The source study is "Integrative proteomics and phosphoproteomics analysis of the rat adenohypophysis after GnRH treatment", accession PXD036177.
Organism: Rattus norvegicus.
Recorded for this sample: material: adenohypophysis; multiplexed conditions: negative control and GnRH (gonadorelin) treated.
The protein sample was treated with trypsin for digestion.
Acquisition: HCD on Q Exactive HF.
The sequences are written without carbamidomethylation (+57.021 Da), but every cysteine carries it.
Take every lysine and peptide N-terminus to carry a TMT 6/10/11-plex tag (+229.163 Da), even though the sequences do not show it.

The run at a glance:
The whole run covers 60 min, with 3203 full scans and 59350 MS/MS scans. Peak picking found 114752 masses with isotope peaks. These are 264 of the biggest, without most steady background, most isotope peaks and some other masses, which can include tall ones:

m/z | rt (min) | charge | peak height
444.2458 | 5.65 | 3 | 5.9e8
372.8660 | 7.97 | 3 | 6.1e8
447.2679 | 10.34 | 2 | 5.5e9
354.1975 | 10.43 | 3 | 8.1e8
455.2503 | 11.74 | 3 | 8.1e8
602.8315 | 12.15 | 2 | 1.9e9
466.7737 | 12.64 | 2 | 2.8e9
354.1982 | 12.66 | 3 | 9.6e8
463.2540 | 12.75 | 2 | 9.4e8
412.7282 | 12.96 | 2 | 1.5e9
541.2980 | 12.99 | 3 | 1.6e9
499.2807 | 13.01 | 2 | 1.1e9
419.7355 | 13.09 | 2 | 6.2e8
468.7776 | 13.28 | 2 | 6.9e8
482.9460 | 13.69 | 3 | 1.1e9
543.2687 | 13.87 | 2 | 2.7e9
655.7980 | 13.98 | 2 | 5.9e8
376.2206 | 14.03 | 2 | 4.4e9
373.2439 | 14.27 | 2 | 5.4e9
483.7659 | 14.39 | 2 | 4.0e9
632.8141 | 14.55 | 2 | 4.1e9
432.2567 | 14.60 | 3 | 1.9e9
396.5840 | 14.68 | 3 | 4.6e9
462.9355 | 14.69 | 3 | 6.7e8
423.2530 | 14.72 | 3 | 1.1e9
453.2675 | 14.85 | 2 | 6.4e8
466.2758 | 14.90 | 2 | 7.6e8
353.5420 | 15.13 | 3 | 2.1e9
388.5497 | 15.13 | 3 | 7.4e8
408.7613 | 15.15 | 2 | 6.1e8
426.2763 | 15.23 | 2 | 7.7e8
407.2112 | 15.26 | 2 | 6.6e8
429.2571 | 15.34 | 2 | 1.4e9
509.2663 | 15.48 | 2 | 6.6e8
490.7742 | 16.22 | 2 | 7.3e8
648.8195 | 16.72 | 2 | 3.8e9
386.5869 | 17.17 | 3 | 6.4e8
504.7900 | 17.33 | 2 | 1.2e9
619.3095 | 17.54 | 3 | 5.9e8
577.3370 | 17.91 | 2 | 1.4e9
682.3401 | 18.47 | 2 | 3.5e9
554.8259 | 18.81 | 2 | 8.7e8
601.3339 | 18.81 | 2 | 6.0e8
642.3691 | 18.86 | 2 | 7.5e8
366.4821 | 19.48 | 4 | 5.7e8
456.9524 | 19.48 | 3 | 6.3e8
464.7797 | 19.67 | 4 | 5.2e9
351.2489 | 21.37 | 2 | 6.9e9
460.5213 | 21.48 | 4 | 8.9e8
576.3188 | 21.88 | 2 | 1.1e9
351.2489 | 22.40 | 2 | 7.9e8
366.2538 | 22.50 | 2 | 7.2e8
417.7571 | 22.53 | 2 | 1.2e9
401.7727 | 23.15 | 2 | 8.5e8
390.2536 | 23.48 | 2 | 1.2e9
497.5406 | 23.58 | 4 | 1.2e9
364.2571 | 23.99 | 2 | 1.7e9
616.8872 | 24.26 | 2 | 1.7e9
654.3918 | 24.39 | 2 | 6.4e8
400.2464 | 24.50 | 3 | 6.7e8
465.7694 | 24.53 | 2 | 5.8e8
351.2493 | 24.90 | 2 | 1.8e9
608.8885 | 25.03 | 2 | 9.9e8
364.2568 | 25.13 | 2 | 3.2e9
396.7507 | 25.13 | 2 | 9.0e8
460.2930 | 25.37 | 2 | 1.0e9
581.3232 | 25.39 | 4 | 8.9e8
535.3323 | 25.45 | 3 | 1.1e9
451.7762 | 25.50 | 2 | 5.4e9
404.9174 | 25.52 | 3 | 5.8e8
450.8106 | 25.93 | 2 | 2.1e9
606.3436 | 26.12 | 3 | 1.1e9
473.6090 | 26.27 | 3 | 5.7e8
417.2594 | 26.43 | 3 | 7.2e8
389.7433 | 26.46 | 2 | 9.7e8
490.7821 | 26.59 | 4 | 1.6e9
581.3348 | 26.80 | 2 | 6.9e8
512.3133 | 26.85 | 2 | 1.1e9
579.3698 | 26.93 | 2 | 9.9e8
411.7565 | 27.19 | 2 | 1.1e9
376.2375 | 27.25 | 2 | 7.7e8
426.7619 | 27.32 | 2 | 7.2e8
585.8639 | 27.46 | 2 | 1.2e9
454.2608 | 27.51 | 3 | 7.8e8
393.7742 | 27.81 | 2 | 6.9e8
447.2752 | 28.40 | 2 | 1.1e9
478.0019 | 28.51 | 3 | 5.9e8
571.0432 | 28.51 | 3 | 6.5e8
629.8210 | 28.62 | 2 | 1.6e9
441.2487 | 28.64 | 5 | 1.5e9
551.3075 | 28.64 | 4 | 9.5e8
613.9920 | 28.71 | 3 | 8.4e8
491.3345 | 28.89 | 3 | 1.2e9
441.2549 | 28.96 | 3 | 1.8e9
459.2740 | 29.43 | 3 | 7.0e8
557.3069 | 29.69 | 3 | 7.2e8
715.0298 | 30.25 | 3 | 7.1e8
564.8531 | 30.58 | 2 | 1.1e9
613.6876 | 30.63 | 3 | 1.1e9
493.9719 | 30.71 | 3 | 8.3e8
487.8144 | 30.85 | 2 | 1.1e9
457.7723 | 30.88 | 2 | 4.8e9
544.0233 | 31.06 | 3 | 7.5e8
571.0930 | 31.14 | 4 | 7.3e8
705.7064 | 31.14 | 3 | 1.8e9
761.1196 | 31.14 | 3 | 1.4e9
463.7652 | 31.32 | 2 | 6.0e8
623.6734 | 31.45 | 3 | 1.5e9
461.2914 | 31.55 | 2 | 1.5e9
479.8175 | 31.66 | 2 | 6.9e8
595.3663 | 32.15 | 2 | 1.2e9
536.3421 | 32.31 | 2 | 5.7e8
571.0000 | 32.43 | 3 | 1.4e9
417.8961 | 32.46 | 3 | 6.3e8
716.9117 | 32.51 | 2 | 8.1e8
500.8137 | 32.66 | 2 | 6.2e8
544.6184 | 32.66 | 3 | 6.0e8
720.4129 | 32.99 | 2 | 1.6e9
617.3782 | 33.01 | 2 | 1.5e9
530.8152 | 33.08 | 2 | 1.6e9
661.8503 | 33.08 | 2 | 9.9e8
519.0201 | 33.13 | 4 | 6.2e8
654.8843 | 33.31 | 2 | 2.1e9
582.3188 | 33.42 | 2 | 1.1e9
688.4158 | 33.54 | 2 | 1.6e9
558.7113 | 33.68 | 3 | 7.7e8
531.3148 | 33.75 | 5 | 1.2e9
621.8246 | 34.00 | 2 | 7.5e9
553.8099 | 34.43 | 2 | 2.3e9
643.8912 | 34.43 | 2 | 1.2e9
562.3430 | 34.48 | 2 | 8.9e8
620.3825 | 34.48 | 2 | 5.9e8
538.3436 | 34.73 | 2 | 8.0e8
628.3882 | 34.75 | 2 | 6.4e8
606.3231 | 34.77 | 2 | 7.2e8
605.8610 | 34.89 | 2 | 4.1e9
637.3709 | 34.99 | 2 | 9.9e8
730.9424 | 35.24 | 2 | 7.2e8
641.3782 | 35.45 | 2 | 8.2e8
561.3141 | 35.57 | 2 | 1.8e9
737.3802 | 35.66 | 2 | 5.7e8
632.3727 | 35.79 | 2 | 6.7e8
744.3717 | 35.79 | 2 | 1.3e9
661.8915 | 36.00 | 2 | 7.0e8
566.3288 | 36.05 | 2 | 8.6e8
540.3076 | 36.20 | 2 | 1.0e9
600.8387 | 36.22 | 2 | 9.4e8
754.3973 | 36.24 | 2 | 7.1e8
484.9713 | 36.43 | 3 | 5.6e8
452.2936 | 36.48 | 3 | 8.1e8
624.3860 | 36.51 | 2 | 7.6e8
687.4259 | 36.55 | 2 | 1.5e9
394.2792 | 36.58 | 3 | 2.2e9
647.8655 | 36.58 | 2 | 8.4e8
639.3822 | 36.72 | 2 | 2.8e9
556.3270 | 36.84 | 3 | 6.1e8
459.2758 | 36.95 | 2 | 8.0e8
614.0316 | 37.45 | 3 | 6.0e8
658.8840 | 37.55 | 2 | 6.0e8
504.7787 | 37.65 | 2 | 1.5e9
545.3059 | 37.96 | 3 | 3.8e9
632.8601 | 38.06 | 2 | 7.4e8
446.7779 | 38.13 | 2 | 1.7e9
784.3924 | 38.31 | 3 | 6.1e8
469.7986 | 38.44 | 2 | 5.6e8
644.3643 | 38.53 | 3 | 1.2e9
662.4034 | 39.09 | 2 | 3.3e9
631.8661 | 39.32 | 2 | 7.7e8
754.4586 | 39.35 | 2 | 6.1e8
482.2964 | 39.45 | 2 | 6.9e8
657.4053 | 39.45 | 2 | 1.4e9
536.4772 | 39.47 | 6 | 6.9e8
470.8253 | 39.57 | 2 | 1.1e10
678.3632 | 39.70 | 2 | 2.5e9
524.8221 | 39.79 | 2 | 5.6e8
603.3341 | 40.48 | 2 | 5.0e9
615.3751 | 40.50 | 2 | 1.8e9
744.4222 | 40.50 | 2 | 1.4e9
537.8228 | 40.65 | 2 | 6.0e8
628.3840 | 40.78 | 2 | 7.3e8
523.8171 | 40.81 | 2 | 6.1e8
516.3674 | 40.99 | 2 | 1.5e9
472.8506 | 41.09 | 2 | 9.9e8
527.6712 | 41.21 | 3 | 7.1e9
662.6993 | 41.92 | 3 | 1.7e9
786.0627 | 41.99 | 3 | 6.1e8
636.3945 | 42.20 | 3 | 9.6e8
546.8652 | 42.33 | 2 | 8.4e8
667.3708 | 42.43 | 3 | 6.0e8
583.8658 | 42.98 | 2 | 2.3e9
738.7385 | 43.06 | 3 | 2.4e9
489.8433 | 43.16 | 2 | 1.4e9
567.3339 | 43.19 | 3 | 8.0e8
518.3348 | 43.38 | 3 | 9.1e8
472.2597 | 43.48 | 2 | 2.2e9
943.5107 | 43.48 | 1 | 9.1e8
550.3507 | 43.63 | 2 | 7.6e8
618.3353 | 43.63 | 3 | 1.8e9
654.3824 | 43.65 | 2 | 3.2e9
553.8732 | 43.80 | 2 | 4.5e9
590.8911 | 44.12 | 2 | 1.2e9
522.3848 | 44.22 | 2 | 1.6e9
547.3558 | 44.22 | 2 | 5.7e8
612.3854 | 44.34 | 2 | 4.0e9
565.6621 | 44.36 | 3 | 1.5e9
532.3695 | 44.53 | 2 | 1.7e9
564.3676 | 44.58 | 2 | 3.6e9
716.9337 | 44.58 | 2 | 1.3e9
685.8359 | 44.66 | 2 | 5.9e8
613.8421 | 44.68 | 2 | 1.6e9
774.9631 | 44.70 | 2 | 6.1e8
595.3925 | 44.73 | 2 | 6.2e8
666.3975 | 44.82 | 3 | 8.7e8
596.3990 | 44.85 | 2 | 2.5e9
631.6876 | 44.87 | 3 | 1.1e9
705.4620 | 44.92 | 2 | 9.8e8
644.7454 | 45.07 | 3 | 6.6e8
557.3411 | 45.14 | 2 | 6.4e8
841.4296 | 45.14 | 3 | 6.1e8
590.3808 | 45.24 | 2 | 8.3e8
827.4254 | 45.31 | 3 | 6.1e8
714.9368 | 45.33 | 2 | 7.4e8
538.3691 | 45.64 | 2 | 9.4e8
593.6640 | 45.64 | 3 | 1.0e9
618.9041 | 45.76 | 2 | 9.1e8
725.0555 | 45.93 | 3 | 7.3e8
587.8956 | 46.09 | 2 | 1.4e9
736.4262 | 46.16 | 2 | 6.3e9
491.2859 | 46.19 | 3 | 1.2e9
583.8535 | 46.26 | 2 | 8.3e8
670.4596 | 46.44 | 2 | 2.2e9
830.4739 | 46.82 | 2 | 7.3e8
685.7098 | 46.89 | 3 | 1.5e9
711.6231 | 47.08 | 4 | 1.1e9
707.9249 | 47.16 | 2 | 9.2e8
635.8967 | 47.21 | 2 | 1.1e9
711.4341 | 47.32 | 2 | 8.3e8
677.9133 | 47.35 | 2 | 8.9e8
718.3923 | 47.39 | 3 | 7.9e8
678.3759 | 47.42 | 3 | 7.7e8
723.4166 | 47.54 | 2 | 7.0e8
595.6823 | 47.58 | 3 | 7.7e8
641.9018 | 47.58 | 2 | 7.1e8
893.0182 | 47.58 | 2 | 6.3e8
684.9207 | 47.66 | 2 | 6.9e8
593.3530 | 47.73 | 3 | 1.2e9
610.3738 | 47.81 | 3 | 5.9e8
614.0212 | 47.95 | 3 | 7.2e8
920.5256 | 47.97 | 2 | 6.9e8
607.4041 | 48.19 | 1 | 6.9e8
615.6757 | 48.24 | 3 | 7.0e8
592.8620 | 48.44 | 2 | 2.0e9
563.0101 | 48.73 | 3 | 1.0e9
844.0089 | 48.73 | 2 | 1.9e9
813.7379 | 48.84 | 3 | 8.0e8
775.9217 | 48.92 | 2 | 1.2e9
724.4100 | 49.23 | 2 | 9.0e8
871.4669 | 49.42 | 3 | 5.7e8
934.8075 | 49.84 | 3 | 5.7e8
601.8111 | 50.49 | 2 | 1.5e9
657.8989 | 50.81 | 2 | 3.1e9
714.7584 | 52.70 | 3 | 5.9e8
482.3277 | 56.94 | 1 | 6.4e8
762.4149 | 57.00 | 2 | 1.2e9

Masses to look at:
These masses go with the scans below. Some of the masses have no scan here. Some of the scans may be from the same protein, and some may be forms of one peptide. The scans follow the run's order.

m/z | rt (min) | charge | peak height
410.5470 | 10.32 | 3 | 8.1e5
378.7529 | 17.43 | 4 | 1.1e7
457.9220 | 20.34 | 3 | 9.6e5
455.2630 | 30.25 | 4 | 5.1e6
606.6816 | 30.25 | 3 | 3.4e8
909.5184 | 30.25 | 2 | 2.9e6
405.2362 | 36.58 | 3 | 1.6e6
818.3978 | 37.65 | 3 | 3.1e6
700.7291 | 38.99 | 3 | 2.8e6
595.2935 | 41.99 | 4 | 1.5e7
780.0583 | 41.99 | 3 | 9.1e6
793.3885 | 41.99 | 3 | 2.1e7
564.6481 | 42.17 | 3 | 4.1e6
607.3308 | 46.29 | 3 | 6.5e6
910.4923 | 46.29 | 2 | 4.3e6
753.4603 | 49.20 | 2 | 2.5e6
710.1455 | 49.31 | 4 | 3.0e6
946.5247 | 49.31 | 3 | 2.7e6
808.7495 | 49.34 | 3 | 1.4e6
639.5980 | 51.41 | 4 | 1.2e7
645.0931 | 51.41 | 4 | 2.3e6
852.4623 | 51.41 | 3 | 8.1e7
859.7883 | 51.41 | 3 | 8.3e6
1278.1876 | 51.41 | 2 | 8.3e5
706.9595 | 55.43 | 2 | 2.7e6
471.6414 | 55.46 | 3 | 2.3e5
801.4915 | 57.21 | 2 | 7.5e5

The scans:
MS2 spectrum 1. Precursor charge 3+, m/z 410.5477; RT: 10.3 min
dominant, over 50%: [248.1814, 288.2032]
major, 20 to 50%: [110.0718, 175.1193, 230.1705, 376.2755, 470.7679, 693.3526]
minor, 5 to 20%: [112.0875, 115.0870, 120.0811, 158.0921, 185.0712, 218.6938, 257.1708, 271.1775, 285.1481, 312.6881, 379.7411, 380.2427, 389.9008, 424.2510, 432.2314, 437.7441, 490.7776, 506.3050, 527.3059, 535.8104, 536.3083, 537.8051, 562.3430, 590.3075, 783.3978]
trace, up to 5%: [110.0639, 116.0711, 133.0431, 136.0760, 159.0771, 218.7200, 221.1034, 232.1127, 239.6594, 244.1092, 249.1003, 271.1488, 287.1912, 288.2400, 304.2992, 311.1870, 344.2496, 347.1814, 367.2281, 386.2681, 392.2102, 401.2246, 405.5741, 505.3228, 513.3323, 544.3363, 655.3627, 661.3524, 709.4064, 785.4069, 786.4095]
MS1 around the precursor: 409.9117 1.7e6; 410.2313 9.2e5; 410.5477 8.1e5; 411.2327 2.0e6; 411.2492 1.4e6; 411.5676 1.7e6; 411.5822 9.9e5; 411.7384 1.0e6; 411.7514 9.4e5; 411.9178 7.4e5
Best match: SDHAAACLR
Estimated confidence: fairly high
Protein: Sacsin (Sacs, D4A1D3)
Fragment annotation:
175.1193: y1
288.2032: y2
590.3075: y5
661.3524: y6
432.2314: b2
285.1481: b3 2+
158.0921: y1-NH3
271.1775: y2-NH3
693.3526: b5-H2O
347.1814: b5-H2O 2+
110.0718: imm H
112.0875: imm R-NH3
133.0431: imm C(cam)
230.1705: tag ion

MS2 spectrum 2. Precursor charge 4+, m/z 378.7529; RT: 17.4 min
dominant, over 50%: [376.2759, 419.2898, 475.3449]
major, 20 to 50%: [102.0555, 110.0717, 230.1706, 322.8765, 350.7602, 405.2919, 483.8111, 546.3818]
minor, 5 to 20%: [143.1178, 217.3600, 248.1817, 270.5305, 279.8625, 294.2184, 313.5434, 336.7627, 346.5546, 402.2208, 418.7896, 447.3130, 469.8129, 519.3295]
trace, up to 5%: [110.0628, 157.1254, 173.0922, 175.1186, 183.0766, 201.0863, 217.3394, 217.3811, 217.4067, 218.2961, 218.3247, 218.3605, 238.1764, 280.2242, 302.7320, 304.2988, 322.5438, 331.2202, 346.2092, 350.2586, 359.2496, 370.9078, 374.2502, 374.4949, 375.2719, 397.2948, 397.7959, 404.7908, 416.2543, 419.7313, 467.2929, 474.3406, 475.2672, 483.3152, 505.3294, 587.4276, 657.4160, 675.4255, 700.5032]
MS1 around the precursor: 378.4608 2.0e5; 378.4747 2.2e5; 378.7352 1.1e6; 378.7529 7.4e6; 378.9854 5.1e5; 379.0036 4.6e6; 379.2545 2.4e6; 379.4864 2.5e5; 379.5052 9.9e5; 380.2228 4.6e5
Best match: KLHEAVK
Estimated confidence: high
Protein: Cullin-4A (Cul4a, B2RYJ3)
Fragment annotation:
376.2759: y1
475.3449: y2
238.1764: y2 2+
546.3818: y3
675.4255: y4
587.4276: b1
294.2184: b1 2+
350.7602: b2 2+
419.2898: b3 2+
279.8625: b3 3+
483.8111: b4 2+
322.8765: b4 3+
519.3295: b5 2+
346.5546: b5 3+
359.2496: y1-NH3
657.4160: y4-H2O
374.2502: precursor-H2O 4+
374.4949: precursor-NH3 4+
173.0922: EA-CO internal
183.0766: EA-H2O internal
201.0863: EA internal
102.0555: imm E
110.0717: imm H
230.1706: tag ion

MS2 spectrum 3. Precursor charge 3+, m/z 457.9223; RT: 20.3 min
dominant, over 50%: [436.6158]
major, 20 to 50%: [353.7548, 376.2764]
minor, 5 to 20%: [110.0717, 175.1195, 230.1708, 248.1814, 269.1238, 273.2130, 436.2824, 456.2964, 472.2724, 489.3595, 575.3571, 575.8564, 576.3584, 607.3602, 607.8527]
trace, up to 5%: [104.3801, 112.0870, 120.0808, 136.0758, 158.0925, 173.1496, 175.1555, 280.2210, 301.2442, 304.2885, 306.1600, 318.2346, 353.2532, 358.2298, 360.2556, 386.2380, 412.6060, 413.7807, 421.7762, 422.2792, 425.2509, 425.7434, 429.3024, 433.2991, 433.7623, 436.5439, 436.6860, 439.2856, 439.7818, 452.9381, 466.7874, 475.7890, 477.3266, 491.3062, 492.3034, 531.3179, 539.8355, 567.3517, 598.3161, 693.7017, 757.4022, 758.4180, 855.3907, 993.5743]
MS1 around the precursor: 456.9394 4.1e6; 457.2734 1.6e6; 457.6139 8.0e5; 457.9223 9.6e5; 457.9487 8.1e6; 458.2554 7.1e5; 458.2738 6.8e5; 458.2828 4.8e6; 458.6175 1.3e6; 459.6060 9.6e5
Best match: unknown

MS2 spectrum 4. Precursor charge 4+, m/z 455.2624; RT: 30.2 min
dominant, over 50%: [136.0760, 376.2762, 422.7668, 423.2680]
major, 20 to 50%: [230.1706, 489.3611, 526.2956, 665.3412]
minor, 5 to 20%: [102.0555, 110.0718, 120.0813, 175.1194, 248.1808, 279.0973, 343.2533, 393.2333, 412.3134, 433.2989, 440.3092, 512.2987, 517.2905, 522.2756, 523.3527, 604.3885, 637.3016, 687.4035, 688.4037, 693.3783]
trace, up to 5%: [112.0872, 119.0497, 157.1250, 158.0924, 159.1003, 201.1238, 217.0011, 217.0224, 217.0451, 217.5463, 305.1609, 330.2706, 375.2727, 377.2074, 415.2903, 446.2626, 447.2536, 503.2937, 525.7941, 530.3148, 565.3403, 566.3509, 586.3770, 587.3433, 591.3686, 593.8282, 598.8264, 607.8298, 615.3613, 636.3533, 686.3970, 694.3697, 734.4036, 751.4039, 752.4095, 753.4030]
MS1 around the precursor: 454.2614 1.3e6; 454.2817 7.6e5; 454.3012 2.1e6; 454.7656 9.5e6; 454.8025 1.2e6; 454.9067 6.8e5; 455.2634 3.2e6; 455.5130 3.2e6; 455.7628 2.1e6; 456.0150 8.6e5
Best match: YEN[+0.9840]GKYDIK
Estimated confidence: high
Protein: Maltose/maltodextrin-binding periplasmic protein (malE, P0AEX9, Escherichia coli)
Fragment annotation:
376.2762: y1
489.3611: y2
604.3885: y3
591.3686: y6 2+
393.2333: b1
522.2756: b2
637.3016: b3
526.2956: b5 2+
607.8298: b6 2+
665.3412: b7 2+
586.3770: y3-H2O
517.2905: b5-H2O 2+
598.8264: b6-H2O 2+
530.3148: N[+0.9840]GK internal
636.3533: KYD internal
693.3783: N[+0.9840]GKY internal
102.0555: imm E
136.0760: imm Y
230.1706: tag ion

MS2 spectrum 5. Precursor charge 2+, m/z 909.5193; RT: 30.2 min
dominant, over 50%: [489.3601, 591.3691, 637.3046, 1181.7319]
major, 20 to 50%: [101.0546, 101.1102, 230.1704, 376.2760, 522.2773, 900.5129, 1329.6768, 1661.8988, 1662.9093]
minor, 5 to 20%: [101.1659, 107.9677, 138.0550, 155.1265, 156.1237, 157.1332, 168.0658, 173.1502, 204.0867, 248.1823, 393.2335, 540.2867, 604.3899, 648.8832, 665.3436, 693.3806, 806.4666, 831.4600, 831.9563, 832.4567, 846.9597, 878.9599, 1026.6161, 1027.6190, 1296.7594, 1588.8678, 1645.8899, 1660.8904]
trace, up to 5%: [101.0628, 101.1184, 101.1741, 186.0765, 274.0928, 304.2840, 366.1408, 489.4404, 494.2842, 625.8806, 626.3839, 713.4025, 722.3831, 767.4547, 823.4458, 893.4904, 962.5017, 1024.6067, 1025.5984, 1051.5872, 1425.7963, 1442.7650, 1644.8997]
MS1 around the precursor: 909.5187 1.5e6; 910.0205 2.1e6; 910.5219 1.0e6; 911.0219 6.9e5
The same neutral mass as scan 4, in a different charge state and at about the same time. Recurring here: scan 4's b1, b2, b3, b7 2+, y1, y2, y3 and y6 2+.
Best match: YEN[+0.9840]GKYDIK
Estimated confidence: high
Protein: Maltose/maltodextrin-binding periplasmic protein (malE, P0AEX9, Escherichia coli)
Fragment annotation:
376.2760: y1
489.3601: y2
604.3899: y3
767.4547: y4
1181.7319: y6
591.3691: y6 2+
1296.7594: y7
648.8832: y7 2+
1425.7963: y8
713.4025: y8 2+
393.2335: b1
522.2773: b2
637.3046: b3
1051.5872: b5
1329.6768: b7
665.3436: b7 2+
1442.7650: b8
494.2842: a2
900.5129: precursor-H2O 2+
693.3806: N[+0.9840]GKY internal
230.1704: tag ion

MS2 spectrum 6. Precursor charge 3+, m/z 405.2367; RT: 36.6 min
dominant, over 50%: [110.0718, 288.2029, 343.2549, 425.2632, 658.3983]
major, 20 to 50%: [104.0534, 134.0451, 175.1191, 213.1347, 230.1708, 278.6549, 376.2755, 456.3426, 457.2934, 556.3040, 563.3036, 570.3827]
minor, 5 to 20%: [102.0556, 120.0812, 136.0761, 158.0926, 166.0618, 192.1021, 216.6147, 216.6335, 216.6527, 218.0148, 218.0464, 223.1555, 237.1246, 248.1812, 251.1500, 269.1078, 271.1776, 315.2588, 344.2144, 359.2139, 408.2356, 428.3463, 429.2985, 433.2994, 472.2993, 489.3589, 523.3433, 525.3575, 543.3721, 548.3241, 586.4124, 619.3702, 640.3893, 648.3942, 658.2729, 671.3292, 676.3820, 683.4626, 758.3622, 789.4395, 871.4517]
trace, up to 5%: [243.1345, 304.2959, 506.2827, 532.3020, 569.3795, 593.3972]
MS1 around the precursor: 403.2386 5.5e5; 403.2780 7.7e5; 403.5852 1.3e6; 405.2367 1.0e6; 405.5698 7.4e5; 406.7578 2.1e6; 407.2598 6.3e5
Best match: ILSDMHLR
Estimated confidence: high
Protein: RNA-binding protein FXR1 (Fxr1, Q5XI81)
Fragment annotation:
175.1191: y1
288.2029: y2
425.2632: y3
213.1347: y3 2+
556.3040: y4
278.6549: y4 2+
671.3292: y5
758.3622: y6
871.4517: y7
343.2549: b1
456.3426: b2
543.3721: b3
658.3983: b4
789.4395: b5
158.0926: y1-NH3
271.1776: y2-NH3
408.2356: y3-NH3
525.3575: b3-H2O
640.3893: b4-H2O
315.2588: a1
428.3463: a2
223.1555: HL-CO internal
251.1500: HL internal
269.1078: MH internal
104.0534: imm M
110.0718: imm H
230.1708: tag ion

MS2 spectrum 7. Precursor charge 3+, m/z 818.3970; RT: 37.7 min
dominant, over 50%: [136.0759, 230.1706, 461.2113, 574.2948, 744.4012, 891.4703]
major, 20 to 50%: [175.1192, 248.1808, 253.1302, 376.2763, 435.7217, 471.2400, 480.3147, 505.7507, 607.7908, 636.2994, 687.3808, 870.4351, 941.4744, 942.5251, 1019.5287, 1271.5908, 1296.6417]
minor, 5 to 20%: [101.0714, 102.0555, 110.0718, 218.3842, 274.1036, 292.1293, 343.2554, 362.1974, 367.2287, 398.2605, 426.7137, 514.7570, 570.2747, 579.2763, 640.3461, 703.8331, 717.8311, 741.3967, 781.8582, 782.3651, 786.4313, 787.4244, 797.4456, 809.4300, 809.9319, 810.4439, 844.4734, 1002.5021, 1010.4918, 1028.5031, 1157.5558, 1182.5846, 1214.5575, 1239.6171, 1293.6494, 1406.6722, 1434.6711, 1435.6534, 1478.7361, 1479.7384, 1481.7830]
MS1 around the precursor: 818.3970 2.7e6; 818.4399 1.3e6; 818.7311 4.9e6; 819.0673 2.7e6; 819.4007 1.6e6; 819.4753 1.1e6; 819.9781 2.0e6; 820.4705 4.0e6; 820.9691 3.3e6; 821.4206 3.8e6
Best match: HLCTEASEGGYQFGIIGNDR
Estimated confidence: high
Protein: Tankyrase 1 binding protein 1 (Tnks1bp1, D3ZF26)
Fragment annotation:
175.1192: y1
461.2113: y4
574.2948: y5
687.3808: y6
744.4012: y7
891.4703: y8
1019.5287: y9
1182.5846: y10
1239.6171: y11
1296.6417: y12
367.2287: b1
480.3147: b2
640.3461: b3
741.3967: b4
870.4351: b5
435.7217: b5 2+
941.4744: b6
471.2400: b6 2+
1028.5031: b7
514.7570: b7 2+
1157.5558: b8
579.2763: b8 2+
607.7908: b9 2+
1271.5908: b10
636.2994: b10 2+
717.8311: b11 2+
781.8582: b12 2+
1002.5021: y9-NH3
362.1974: b4-H2O 2+
426.7137: b5-H2O 2+
1010.4918: b7-H2O
505.7507: b7-H2O 2+
570.2747: b8-H2O 2+
274.1036: SEG internal
292.1293: YQ internal
101.0714: imm Q
102.0555: imm E
110.0718: imm H
136.0759: imm Y
230.1706: tag ion
782.3651: b12 2+ 13C

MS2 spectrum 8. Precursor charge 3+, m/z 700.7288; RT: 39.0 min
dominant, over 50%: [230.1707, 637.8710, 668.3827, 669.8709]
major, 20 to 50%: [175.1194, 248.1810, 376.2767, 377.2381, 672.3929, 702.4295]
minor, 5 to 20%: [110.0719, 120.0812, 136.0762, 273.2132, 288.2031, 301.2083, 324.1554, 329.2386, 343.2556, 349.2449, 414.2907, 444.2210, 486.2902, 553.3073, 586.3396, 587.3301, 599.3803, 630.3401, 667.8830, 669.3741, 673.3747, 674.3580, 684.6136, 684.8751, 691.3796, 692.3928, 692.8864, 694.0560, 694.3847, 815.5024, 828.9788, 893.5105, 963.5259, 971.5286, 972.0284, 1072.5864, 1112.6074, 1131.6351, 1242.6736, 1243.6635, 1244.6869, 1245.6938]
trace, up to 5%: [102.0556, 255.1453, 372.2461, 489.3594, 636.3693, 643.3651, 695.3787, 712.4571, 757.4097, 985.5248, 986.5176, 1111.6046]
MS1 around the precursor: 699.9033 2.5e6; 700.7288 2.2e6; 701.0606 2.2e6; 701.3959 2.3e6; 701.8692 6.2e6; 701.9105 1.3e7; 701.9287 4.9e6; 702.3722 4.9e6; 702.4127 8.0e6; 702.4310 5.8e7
Best match: AANILEGACGLKPGDR
Estimated confidence: fairly high
Protein: Acyl-coenzyme A synthetase ACSM5, mitochondrial (Acsm5, Q6AYT9)
Fragment annotation:
175.1194: y1
444.2210: y4
1131.6351: y8
630.3401: y10 2+
301.2083: b1
372.2461: b2
486.2902: b3
599.3803: b4
712.4571: b5
828.9788: b12 2+
963.5259: b15 2+
273.2132: a1
102.0556: imm E
230.1707: tag ion

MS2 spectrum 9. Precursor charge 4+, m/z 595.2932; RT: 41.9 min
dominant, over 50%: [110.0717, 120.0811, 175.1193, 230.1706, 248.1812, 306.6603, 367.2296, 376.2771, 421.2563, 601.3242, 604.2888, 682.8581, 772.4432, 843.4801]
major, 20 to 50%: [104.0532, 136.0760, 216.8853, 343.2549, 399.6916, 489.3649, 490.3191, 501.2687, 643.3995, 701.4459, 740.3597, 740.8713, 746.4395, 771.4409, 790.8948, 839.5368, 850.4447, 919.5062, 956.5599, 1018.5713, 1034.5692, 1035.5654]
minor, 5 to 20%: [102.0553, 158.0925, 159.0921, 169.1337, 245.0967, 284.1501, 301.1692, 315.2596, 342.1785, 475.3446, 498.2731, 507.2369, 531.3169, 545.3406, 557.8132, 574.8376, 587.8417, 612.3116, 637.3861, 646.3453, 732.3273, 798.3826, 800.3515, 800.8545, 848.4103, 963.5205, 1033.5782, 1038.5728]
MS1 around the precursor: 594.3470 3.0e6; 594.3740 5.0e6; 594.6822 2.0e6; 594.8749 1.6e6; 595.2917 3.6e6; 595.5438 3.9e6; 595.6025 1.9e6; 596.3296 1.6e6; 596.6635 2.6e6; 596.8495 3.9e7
Best match: HMNADTDYSIAEAAFNK plus a sodium ion in place of a proton (+21.982 Da), site not determined
Estimated confidence: fairly high
Protein: Maltose/maltodextrin-binding periplasmic protein (malE, P0AEX9, Escherichia coli)
Fragment annotation:
376.2771: y1
490.3191: y2
637.3861: y3
501.2687: y7 2+
557.8132: y8 2+
601.3242: y9 2+
682.8581: y10 2+
740.3597: y11 2+
790.8948: y12 2+
848.4103: y13 2+
367.2296: b1
498.2731: b2
612.3116: b3
306.6603: b3 2+
342.1785: b4 2+
798.3826: b5
399.6916: b5 2+
800.3515: b12 2+
104.0532: imm M
110.0717: imm H
120.0811: imm F
136.0760: imm Y
230.1706: tag ion
800.8545: b12 2+ 13C

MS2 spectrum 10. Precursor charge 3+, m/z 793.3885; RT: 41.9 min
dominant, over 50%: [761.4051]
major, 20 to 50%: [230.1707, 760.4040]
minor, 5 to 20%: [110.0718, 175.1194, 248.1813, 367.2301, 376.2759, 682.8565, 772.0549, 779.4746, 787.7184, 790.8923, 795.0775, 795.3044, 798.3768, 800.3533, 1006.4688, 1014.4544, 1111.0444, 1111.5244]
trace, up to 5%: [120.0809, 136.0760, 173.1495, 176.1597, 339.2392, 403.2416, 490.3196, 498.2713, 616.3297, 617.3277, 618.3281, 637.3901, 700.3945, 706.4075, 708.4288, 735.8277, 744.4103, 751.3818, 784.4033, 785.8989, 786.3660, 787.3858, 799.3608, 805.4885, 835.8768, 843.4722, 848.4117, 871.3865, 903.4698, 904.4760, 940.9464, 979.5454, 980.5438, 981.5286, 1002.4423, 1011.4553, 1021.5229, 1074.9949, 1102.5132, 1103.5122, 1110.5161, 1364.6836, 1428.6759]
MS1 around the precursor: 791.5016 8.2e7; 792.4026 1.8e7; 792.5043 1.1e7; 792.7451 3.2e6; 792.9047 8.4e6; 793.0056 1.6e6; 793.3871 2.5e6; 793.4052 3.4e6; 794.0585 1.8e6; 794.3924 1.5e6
Same neutral mass and time as scan 9, whose b2, b5, b12 2+, y2, y3, y10 2+, y12 2+ and y13 2+ recur. So this is probably the same peptide, though this scan can't settle it alone.
Best match: unknown

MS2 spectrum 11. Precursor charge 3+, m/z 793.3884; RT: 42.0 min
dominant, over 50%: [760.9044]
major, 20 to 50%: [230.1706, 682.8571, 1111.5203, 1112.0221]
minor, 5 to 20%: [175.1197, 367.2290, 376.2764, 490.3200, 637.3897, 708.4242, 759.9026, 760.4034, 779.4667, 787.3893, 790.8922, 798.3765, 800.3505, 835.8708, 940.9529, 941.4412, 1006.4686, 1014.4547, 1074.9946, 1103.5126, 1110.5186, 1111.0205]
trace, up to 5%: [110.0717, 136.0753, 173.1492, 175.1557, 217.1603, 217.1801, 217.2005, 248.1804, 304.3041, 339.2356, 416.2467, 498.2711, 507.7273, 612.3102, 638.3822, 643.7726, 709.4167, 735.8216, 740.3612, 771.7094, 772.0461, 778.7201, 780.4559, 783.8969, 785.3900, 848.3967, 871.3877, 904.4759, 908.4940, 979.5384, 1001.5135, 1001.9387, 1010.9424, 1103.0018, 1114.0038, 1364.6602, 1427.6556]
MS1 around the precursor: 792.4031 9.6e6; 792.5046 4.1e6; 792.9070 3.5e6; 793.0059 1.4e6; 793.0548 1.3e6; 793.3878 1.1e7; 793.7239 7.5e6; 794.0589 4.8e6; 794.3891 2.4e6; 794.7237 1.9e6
Best match: none found

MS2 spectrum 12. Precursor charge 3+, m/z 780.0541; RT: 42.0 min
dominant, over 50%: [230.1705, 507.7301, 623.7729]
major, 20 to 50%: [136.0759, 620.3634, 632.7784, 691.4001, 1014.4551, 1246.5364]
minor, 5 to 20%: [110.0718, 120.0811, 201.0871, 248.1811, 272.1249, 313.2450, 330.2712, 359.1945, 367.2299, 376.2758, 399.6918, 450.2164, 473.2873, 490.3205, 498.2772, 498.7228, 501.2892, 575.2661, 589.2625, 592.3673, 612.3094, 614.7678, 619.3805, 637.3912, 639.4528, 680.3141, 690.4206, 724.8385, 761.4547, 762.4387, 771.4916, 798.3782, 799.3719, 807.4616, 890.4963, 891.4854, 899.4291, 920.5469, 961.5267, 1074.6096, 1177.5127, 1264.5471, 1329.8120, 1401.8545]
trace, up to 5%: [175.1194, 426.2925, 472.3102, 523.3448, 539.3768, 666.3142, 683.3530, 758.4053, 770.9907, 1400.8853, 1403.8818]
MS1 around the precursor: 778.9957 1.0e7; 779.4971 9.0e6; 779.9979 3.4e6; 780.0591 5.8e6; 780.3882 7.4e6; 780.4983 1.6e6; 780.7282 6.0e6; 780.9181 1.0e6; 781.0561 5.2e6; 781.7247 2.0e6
Best match: no peptide assigned

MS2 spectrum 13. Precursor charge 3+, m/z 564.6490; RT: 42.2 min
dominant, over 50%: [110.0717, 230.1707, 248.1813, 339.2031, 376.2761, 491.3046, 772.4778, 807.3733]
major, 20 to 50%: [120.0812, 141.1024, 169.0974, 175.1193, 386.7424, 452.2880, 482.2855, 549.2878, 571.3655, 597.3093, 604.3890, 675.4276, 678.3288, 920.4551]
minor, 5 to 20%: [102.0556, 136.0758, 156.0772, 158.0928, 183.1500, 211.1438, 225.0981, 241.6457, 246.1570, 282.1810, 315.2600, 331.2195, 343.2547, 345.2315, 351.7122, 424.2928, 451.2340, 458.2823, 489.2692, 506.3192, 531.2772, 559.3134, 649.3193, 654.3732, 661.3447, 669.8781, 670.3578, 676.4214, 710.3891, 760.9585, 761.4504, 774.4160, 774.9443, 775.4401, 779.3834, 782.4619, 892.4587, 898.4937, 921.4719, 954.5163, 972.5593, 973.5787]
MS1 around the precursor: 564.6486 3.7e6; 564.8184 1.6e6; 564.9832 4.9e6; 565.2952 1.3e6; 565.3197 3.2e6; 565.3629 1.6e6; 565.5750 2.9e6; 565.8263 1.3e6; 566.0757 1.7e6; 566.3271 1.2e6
Best match: TW[+31.9898]EEIPALDK
Estimated confidence: fairly high
Protein: Maltose/maltodextrin-binding periplasmic protein (malE, P0AEX9, Escherichia coli)
Fragment annotation:
376.2761: y1
491.3046: y2
246.1570: y2 2+
604.3890: y3
675.4276: y4
772.4778: y5
386.7424: y5 2+
331.2195: b1
549.2878: b2
678.3288: b3
807.3733: b4
920.4551: b5
531.2772: b2-H2O
779.3834: a4
892.4587: a5
282.1810: IPA internal
102.0556: imm E
230.1707: tag ion

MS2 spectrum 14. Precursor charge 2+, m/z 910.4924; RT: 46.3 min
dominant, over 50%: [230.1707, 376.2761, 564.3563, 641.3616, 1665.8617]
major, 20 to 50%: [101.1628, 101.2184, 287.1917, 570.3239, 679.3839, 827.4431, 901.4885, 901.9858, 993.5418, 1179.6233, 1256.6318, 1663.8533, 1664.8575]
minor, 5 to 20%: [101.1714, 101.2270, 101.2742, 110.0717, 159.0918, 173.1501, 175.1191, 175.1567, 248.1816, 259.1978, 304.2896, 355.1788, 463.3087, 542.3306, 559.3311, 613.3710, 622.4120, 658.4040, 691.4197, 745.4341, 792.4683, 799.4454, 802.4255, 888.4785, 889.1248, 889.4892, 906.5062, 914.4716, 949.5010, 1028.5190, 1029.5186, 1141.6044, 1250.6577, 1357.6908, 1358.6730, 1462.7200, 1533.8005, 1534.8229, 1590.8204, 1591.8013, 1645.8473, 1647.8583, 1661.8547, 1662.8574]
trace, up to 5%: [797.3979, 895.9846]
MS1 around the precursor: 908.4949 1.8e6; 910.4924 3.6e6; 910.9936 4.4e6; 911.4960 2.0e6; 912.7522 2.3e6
Best match: GPWAWSNIDTSK
Estimated confidence: high
Protein: Maltose/maltodextrin-binding periplasmic protein (malE, P0AEX9, Escherichia coli)
Fragment annotation:
376.2761: y1
463.3087: y2
564.3563: y3
679.3839: y4
792.4683: y5
906.5062: y6
993.5418: y7
1179.6233: y8
1250.6577: y9
1533.8005: y11
287.1917: b1
570.3239: b3
641.3616: b4
827.4431: b5
914.4716: b6
1028.5190: b7
1141.6044: b8
1256.6318: b9
1357.6908: b10
889.4892: y6-NH3
259.1978: a1
542.3306: a3
613.3710: a4
799.4454: a5
901.4885: precursor-H2O 2+
901.9858: precursor-NH3 2+
355.1788: PWA internal
159.0918: imm W
230.1707: tag ion
1029.5186: b7 13C

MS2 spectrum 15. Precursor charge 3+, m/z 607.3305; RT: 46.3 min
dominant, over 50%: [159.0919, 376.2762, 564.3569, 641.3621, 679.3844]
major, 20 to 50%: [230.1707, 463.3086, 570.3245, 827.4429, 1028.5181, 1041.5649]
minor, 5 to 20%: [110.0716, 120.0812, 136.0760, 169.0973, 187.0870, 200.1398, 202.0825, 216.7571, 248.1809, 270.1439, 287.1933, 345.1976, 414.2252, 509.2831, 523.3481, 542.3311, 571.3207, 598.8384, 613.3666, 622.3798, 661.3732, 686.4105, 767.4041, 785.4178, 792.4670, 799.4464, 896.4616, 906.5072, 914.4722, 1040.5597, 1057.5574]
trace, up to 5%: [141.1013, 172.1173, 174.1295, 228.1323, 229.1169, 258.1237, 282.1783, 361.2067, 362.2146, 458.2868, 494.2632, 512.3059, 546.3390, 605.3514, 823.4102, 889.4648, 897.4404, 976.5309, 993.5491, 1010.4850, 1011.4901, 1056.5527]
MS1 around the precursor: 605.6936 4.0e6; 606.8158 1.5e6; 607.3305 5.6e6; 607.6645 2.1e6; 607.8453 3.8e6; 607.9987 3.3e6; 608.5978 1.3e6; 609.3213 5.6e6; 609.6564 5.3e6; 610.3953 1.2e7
Same neutral mass as scan 14, at another charge and at about the same time. Recurring here: scan 14's b7, y1, y2, y3, y4, y5, y6 and y7.
Best match: GPWAWSNIDTSK
Estimated confidence: high
Protein: Maltose/maltodextrin-binding periplasmic protein (malE, P0AEX9, Escherichia coli)
Fragment annotation:
376.2762: y1
463.3086: y2
564.3569: y3
679.3844: y4
792.4670: y5
906.5072: y6
993.5491: y7
767.4041: y11 2+
287.1933: b1
570.3245: b3
641.3621: b4
827.4429: b5
914.4722: b6
1028.5181: b7
661.3732: y4-H2O
896.4616: b6-H2O
1011.4901: b7-NH3
542.3311: a3
613.3666: a4
799.4464: a5
202.0825: SN internal
229.1169: ID internal
258.1237: WA internal
159.0919: imm W
230.1707: tag ion

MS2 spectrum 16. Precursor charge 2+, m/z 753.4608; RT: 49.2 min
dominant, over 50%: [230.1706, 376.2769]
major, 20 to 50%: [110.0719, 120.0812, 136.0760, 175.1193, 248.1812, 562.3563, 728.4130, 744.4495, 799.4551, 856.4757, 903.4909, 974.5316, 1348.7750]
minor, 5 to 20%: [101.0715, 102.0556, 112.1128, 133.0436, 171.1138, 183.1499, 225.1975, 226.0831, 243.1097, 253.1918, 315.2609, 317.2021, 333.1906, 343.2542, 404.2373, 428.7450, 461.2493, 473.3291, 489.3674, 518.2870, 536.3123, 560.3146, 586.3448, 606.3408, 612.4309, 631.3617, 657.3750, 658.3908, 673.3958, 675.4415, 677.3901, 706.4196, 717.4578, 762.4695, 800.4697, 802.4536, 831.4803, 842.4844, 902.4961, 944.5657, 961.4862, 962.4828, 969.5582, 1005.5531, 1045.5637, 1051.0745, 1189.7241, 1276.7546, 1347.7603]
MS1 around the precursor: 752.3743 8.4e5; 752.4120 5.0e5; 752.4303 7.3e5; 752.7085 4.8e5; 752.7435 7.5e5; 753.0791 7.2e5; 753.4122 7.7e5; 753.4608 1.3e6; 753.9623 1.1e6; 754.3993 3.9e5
Best match: SSGGLLSLWK
Estimated confidence: high
Protein: Pleckstrin homology domain containing O2 (Plekho2, D3Z9K4)
Fragment annotation:
376.2769: y1
562.3563: y2
675.4415: y3
762.4695: y4
1189.7241: y9
317.2021: b1
404.2373: b2
461.2493: b3
518.2870: b4
631.3617: b5
744.4495: b6
831.4803: b7
944.5657: b8
230.1706: tag ion
Probably mixed in: LNEAAAGLNQAATELVQASR, 3+, precursor 752.75. Ions: y1 175.1193, y3 333.1906, y5 560.3146, b3 586.3448, b4 657.3750, b5 728.4130, b6 799.4551, b7 856.4757, y8 903.4909, b8 969.5582, y9 974.5316, y10 1045.5637

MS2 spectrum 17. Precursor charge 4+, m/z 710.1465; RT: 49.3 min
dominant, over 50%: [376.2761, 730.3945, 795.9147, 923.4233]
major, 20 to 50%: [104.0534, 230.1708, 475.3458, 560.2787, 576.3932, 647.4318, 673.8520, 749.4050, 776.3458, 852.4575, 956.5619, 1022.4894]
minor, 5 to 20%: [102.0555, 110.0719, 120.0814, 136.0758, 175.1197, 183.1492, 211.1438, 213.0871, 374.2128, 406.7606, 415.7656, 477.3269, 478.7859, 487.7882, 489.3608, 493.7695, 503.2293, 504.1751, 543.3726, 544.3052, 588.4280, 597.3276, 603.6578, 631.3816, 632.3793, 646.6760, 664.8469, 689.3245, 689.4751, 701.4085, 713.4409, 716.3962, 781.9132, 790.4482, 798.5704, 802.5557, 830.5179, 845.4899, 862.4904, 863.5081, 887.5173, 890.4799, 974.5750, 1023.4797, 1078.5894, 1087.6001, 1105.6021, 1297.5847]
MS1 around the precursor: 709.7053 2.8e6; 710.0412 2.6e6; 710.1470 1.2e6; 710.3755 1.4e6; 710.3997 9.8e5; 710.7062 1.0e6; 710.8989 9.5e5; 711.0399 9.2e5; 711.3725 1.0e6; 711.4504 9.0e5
Best match: IFYHPETTQLMILSASEATVK
Estimated confidence: high
Protein: RNA-binding protein FXR1 (Fxr1, Q5XI81)
Fragment annotation:
376.2761: y1
475.3458: y2
576.3932: y3
647.4318: y4
863.5081: y6
790.4482: b4
673.8520: b9 2+
730.3945: b10 2+
795.9147: b11 2+
852.4575: b12 2+
845.4899: y6-H2O
664.8469: b9-H2O 2+
102.0555: imm E
104.0534: imm M
110.0719: imm H
120.0814: imm F
136.0758: imm Y
230.1708: tag ion
Probably mixed in: TLVSTVGSMVFSEGEAQR, 3+, precursor 709.71. Ions: y1 175.1197, y3 374.2128, b3 543.3726, y5 560.2787, y6 689.3245, b6 830.5179, y8 923.4233, b8 974.5750, y9 1022.4894, y12 1297.5847

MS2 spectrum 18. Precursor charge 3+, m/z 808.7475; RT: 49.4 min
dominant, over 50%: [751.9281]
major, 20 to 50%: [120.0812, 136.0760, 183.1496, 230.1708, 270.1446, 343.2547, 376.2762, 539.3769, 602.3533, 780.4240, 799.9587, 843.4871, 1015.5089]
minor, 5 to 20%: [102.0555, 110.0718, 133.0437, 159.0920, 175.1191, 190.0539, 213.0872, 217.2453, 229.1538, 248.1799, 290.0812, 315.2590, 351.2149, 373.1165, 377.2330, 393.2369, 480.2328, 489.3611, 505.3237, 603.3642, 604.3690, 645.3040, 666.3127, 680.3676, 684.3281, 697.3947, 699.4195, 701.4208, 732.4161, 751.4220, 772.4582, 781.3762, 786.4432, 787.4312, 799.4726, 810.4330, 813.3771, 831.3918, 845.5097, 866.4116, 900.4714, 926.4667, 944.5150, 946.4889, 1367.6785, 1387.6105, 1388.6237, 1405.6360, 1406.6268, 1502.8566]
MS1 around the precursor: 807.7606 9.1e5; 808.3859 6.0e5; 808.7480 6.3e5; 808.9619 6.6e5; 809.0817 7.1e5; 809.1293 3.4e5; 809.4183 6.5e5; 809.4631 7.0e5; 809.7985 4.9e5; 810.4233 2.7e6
Best match: unassigned

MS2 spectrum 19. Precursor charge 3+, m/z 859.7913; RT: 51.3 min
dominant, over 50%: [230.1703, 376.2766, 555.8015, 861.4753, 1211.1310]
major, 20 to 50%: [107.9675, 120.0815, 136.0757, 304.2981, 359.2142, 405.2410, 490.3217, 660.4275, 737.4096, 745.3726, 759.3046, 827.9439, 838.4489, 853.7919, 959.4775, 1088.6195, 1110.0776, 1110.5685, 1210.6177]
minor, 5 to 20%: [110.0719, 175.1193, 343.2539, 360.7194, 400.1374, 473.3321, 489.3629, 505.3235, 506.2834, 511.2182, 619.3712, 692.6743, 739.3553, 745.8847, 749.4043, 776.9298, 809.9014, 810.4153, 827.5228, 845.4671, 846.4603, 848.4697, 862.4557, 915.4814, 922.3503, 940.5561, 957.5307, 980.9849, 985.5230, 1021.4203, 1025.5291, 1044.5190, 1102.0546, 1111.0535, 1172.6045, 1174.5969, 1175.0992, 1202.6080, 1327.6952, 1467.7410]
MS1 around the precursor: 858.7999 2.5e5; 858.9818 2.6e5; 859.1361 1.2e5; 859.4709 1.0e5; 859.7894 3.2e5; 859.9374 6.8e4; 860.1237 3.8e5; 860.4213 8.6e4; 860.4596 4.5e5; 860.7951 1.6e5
Best match: EFLENYLLTDEGLEAVNK with a sodium ion in place of a proton (+21.982 Da); the site is not settled
Estimated confidence: fairly high
Protein: Maltose/maltodextrin-binding periplasmic protein (malE, P0AEX9, Escherichia coli)
Fragment annotation:
376.2766: y1
490.3217: y2
660.4275: y4
555.8015: y8 2+
776.9298: y12 2+
915.4814: y14 2+
1110.0776: y17 2+
359.2142: b1
506.2834: b2
619.3712: b3
862.4557: b5
1025.5291: b6
853.7919: precursor-H2O 3+
120.0815: imm F
136.0757: imm Y
230.1703: tag ion

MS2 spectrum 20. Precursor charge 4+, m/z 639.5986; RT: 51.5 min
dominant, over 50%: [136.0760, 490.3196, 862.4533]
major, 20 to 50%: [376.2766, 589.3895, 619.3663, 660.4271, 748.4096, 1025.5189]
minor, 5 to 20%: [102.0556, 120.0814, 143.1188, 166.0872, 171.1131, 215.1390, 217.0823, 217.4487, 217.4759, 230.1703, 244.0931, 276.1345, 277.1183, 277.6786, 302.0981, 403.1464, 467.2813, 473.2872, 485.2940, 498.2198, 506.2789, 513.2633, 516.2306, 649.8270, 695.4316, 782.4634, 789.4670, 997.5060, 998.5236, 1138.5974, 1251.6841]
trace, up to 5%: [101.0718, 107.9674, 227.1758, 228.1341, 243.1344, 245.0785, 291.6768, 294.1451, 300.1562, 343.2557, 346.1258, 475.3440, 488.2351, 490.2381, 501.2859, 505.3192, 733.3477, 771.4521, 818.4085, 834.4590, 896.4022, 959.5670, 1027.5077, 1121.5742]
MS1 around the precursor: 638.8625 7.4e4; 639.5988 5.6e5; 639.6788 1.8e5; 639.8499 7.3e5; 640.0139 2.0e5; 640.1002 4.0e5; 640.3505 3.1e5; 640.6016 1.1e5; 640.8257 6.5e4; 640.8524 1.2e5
Against scan 19, the neutral mass is about 21.99 Da lighter. Recurring here: scan 19's b2, b3, b5, b6, y1, y2 and y4.
Best match: EFLENYLLTDEGLEAVNK
Estimated confidence: high
Protein: Maltose/maltodextrin-binding periplasmic protein (malE, P0AEX9, Escherichia coli)
Fragment annotation:
376.2766: y1
490.3196: y2
589.3895: y3
660.4271: y4
789.4670: y5
959.5670: y7
506.2789: b2
619.3663: b3
748.4096: b4
862.4533: b5
1025.5189: b6
1138.5974: b7
1251.6841: b8
473.2872: y2-NH3
771.4521: y5-H2O
1121.5742: b7-NH3
834.4590: a5
143.1188: GL-CO internal
171.1131: GL internal
215.1390: LT internal
217.0823: TD internal
227.1758: LL internal
243.1344: LE internal
244.0931: EN internal
245.0785: DE internal
300.1562: EGL internal
302.0981: DEG internal
346.1258: TDE internal
403.1464: TDEG internal
102.0556: imm E
120.0814: imm F
136.0760: imm Y
230.1703: tag ion

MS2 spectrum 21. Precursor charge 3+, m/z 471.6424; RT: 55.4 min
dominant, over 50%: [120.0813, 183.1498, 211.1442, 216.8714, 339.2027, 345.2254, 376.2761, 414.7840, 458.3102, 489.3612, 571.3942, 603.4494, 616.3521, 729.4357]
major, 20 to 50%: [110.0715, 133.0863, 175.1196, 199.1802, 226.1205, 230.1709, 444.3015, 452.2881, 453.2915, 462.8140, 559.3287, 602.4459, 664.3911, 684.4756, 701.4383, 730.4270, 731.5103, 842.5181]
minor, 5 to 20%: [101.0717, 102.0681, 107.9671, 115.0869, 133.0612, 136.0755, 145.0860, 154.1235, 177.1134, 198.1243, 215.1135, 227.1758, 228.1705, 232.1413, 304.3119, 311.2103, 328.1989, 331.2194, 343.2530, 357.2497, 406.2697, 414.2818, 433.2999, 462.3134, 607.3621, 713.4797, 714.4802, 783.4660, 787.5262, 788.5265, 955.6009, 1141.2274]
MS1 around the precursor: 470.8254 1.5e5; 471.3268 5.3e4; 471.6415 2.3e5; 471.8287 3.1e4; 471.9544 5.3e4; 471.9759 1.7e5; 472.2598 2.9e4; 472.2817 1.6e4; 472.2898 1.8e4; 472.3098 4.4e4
Best match: TIDGILLLIGR
Estimated confidence: high
Protein: Cullin-4A (Cul4a, B2RYJ3)
Fragment annotation:
175.1196: y1
232.1413: y2
345.2254: y3
458.3102: y4
571.3942: y5
684.4756: y6
331.2194: b1
444.3015: b2
559.3287: b3
616.3521: b4
729.4357: b5
842.5181: b6
955.6009: b7
215.1135: y2-NH3
328.1989: y3-NH3
701.4383: a5
230.1709: tag ion

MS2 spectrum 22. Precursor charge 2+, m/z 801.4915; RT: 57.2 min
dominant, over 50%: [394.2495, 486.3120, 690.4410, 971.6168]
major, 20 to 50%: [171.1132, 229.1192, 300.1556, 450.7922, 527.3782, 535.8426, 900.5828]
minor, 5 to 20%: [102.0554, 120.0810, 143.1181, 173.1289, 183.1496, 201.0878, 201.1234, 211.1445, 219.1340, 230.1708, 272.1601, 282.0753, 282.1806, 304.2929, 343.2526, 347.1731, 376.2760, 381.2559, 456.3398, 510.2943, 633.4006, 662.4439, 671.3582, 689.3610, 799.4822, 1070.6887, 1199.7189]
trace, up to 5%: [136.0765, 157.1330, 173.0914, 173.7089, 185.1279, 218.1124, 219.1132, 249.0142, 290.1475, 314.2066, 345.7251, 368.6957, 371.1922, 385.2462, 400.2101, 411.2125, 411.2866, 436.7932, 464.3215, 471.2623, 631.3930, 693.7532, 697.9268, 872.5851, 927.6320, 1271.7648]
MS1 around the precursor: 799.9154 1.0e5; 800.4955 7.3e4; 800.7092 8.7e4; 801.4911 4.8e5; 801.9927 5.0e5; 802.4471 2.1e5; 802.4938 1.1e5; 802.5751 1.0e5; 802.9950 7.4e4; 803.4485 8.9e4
Best match: LIAYPIAVEALSL
Estimated confidence: high
Protein: Maltose/maltodextrin-binding periplasmic protein (malE, P0AEX9, Escherichia coli)
Fragment annotation:
219.1340: y2
343.2526: b1
456.3398: b2
527.3782: b3
690.4410: b4
900.5828: b6
971.6168: b7
1070.6887: b8
1199.7189: b9
201.1234: y2-H2O
314.2066: y3-H2O
385.2462: y4-H2O
662.4439: a4
872.5851: a6
272.1601: ALS internal
282.1806: PIA internal
300.1556: AVE internal
371.1922: AVEA internal
510.2943: PIAVE internal
102.0554: imm E
136.0765: imm Y
230.1708: tag ion

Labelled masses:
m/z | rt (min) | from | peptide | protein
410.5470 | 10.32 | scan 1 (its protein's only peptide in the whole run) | SDHAAACLR | Sacs (rests on one peptide)
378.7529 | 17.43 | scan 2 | KLHEAVK | Cul4a
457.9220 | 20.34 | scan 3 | unknown | -
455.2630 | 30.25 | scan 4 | YEN[+0.9840]GKYDIK | malE
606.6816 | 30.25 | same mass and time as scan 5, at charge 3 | YEN[+0.9840]GKYDIK | malE
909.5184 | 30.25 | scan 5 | YEN[+0.9840]GKYDIK | malE
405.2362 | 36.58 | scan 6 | ILSDMHLR | Fxr1
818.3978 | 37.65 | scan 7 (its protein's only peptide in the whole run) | HLCTEASEGGYQFGIIGNDR | Tnks1bp1 (rests on one peptide)
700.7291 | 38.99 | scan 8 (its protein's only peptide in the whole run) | AANILEGACGLKPGDR | Acsm5 (rests on one peptide)
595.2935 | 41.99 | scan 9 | HMNADTDYSIAEAAFNK + a sodium ion in place of a proton (+21.982 Da) (site open) | malE
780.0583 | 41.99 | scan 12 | unknown | -
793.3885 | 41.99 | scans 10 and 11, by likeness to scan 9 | HMNADTDYSIAEAAFNK plus a sodium ion in place of a proton (+21.982 Da), site not determined | malE
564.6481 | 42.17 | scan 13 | TW[+31.9898]EEIPALDK | malE
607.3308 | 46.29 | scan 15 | GPWAWSNIDTSK | malE
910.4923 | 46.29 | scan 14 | GPWAWSNIDTSK | malE
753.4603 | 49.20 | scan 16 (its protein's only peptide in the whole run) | SSGGLLSLWK | Plekho2 (rests on one peptide)
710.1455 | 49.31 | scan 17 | IFYHPETTQLMILSASEATVK | Fxr1
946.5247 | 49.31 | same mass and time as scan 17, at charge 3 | IFYHPETTQLMILSASEATVK | Fxr1
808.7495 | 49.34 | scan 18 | unknown | -
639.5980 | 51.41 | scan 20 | EFLENYLLTDEGLEAVNK | malE
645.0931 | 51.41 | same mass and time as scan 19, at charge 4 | EFLENYLLTDEGLEAVNK with a sodium ion in place of a proton (+21.982 Da); the site is not settled | malE
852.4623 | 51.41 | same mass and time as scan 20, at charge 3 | EFLENYLLTDEGLEAVNK | malE
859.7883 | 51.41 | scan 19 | EFLENYLLTDEGLEAVNK and a sodium ion in place of a proton (+21.982 Da), position not fixed by the fragments | malE
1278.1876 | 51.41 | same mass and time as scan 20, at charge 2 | EFLENYLLTDEGLEAVNK | malE
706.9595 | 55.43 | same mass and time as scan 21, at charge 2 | TIDGILLLIGR | Cul4a
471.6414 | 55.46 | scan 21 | TIDGILLLIGR | Cul4a
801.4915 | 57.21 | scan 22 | LIAYPIAVEALSL | malE

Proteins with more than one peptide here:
- Scans 2 and 21: 2 peptides of Cullin-4A (Cul4a, B2RYJ3). These scans cover residues 65-71 and 192-202 of its 759 residues.
- Scans 4, 5, 9, 13, 14, 15, 19, 20 and 22: 6 peptides of Maltose/maltodextrin-binding periplasmic protein (malE, P0AEX9, Escherichia coli). These scans cover residues 129-141, 154-163, 197-205, 229-245, 254-265 and 304-321 of its 396 residues.
- Scans 6 and 17: 2 peptides of RNA-binding protein FXR1 (Fxr1, Q5XI81). These scans cover residues 159-179 and 183-190 of its 568 residues.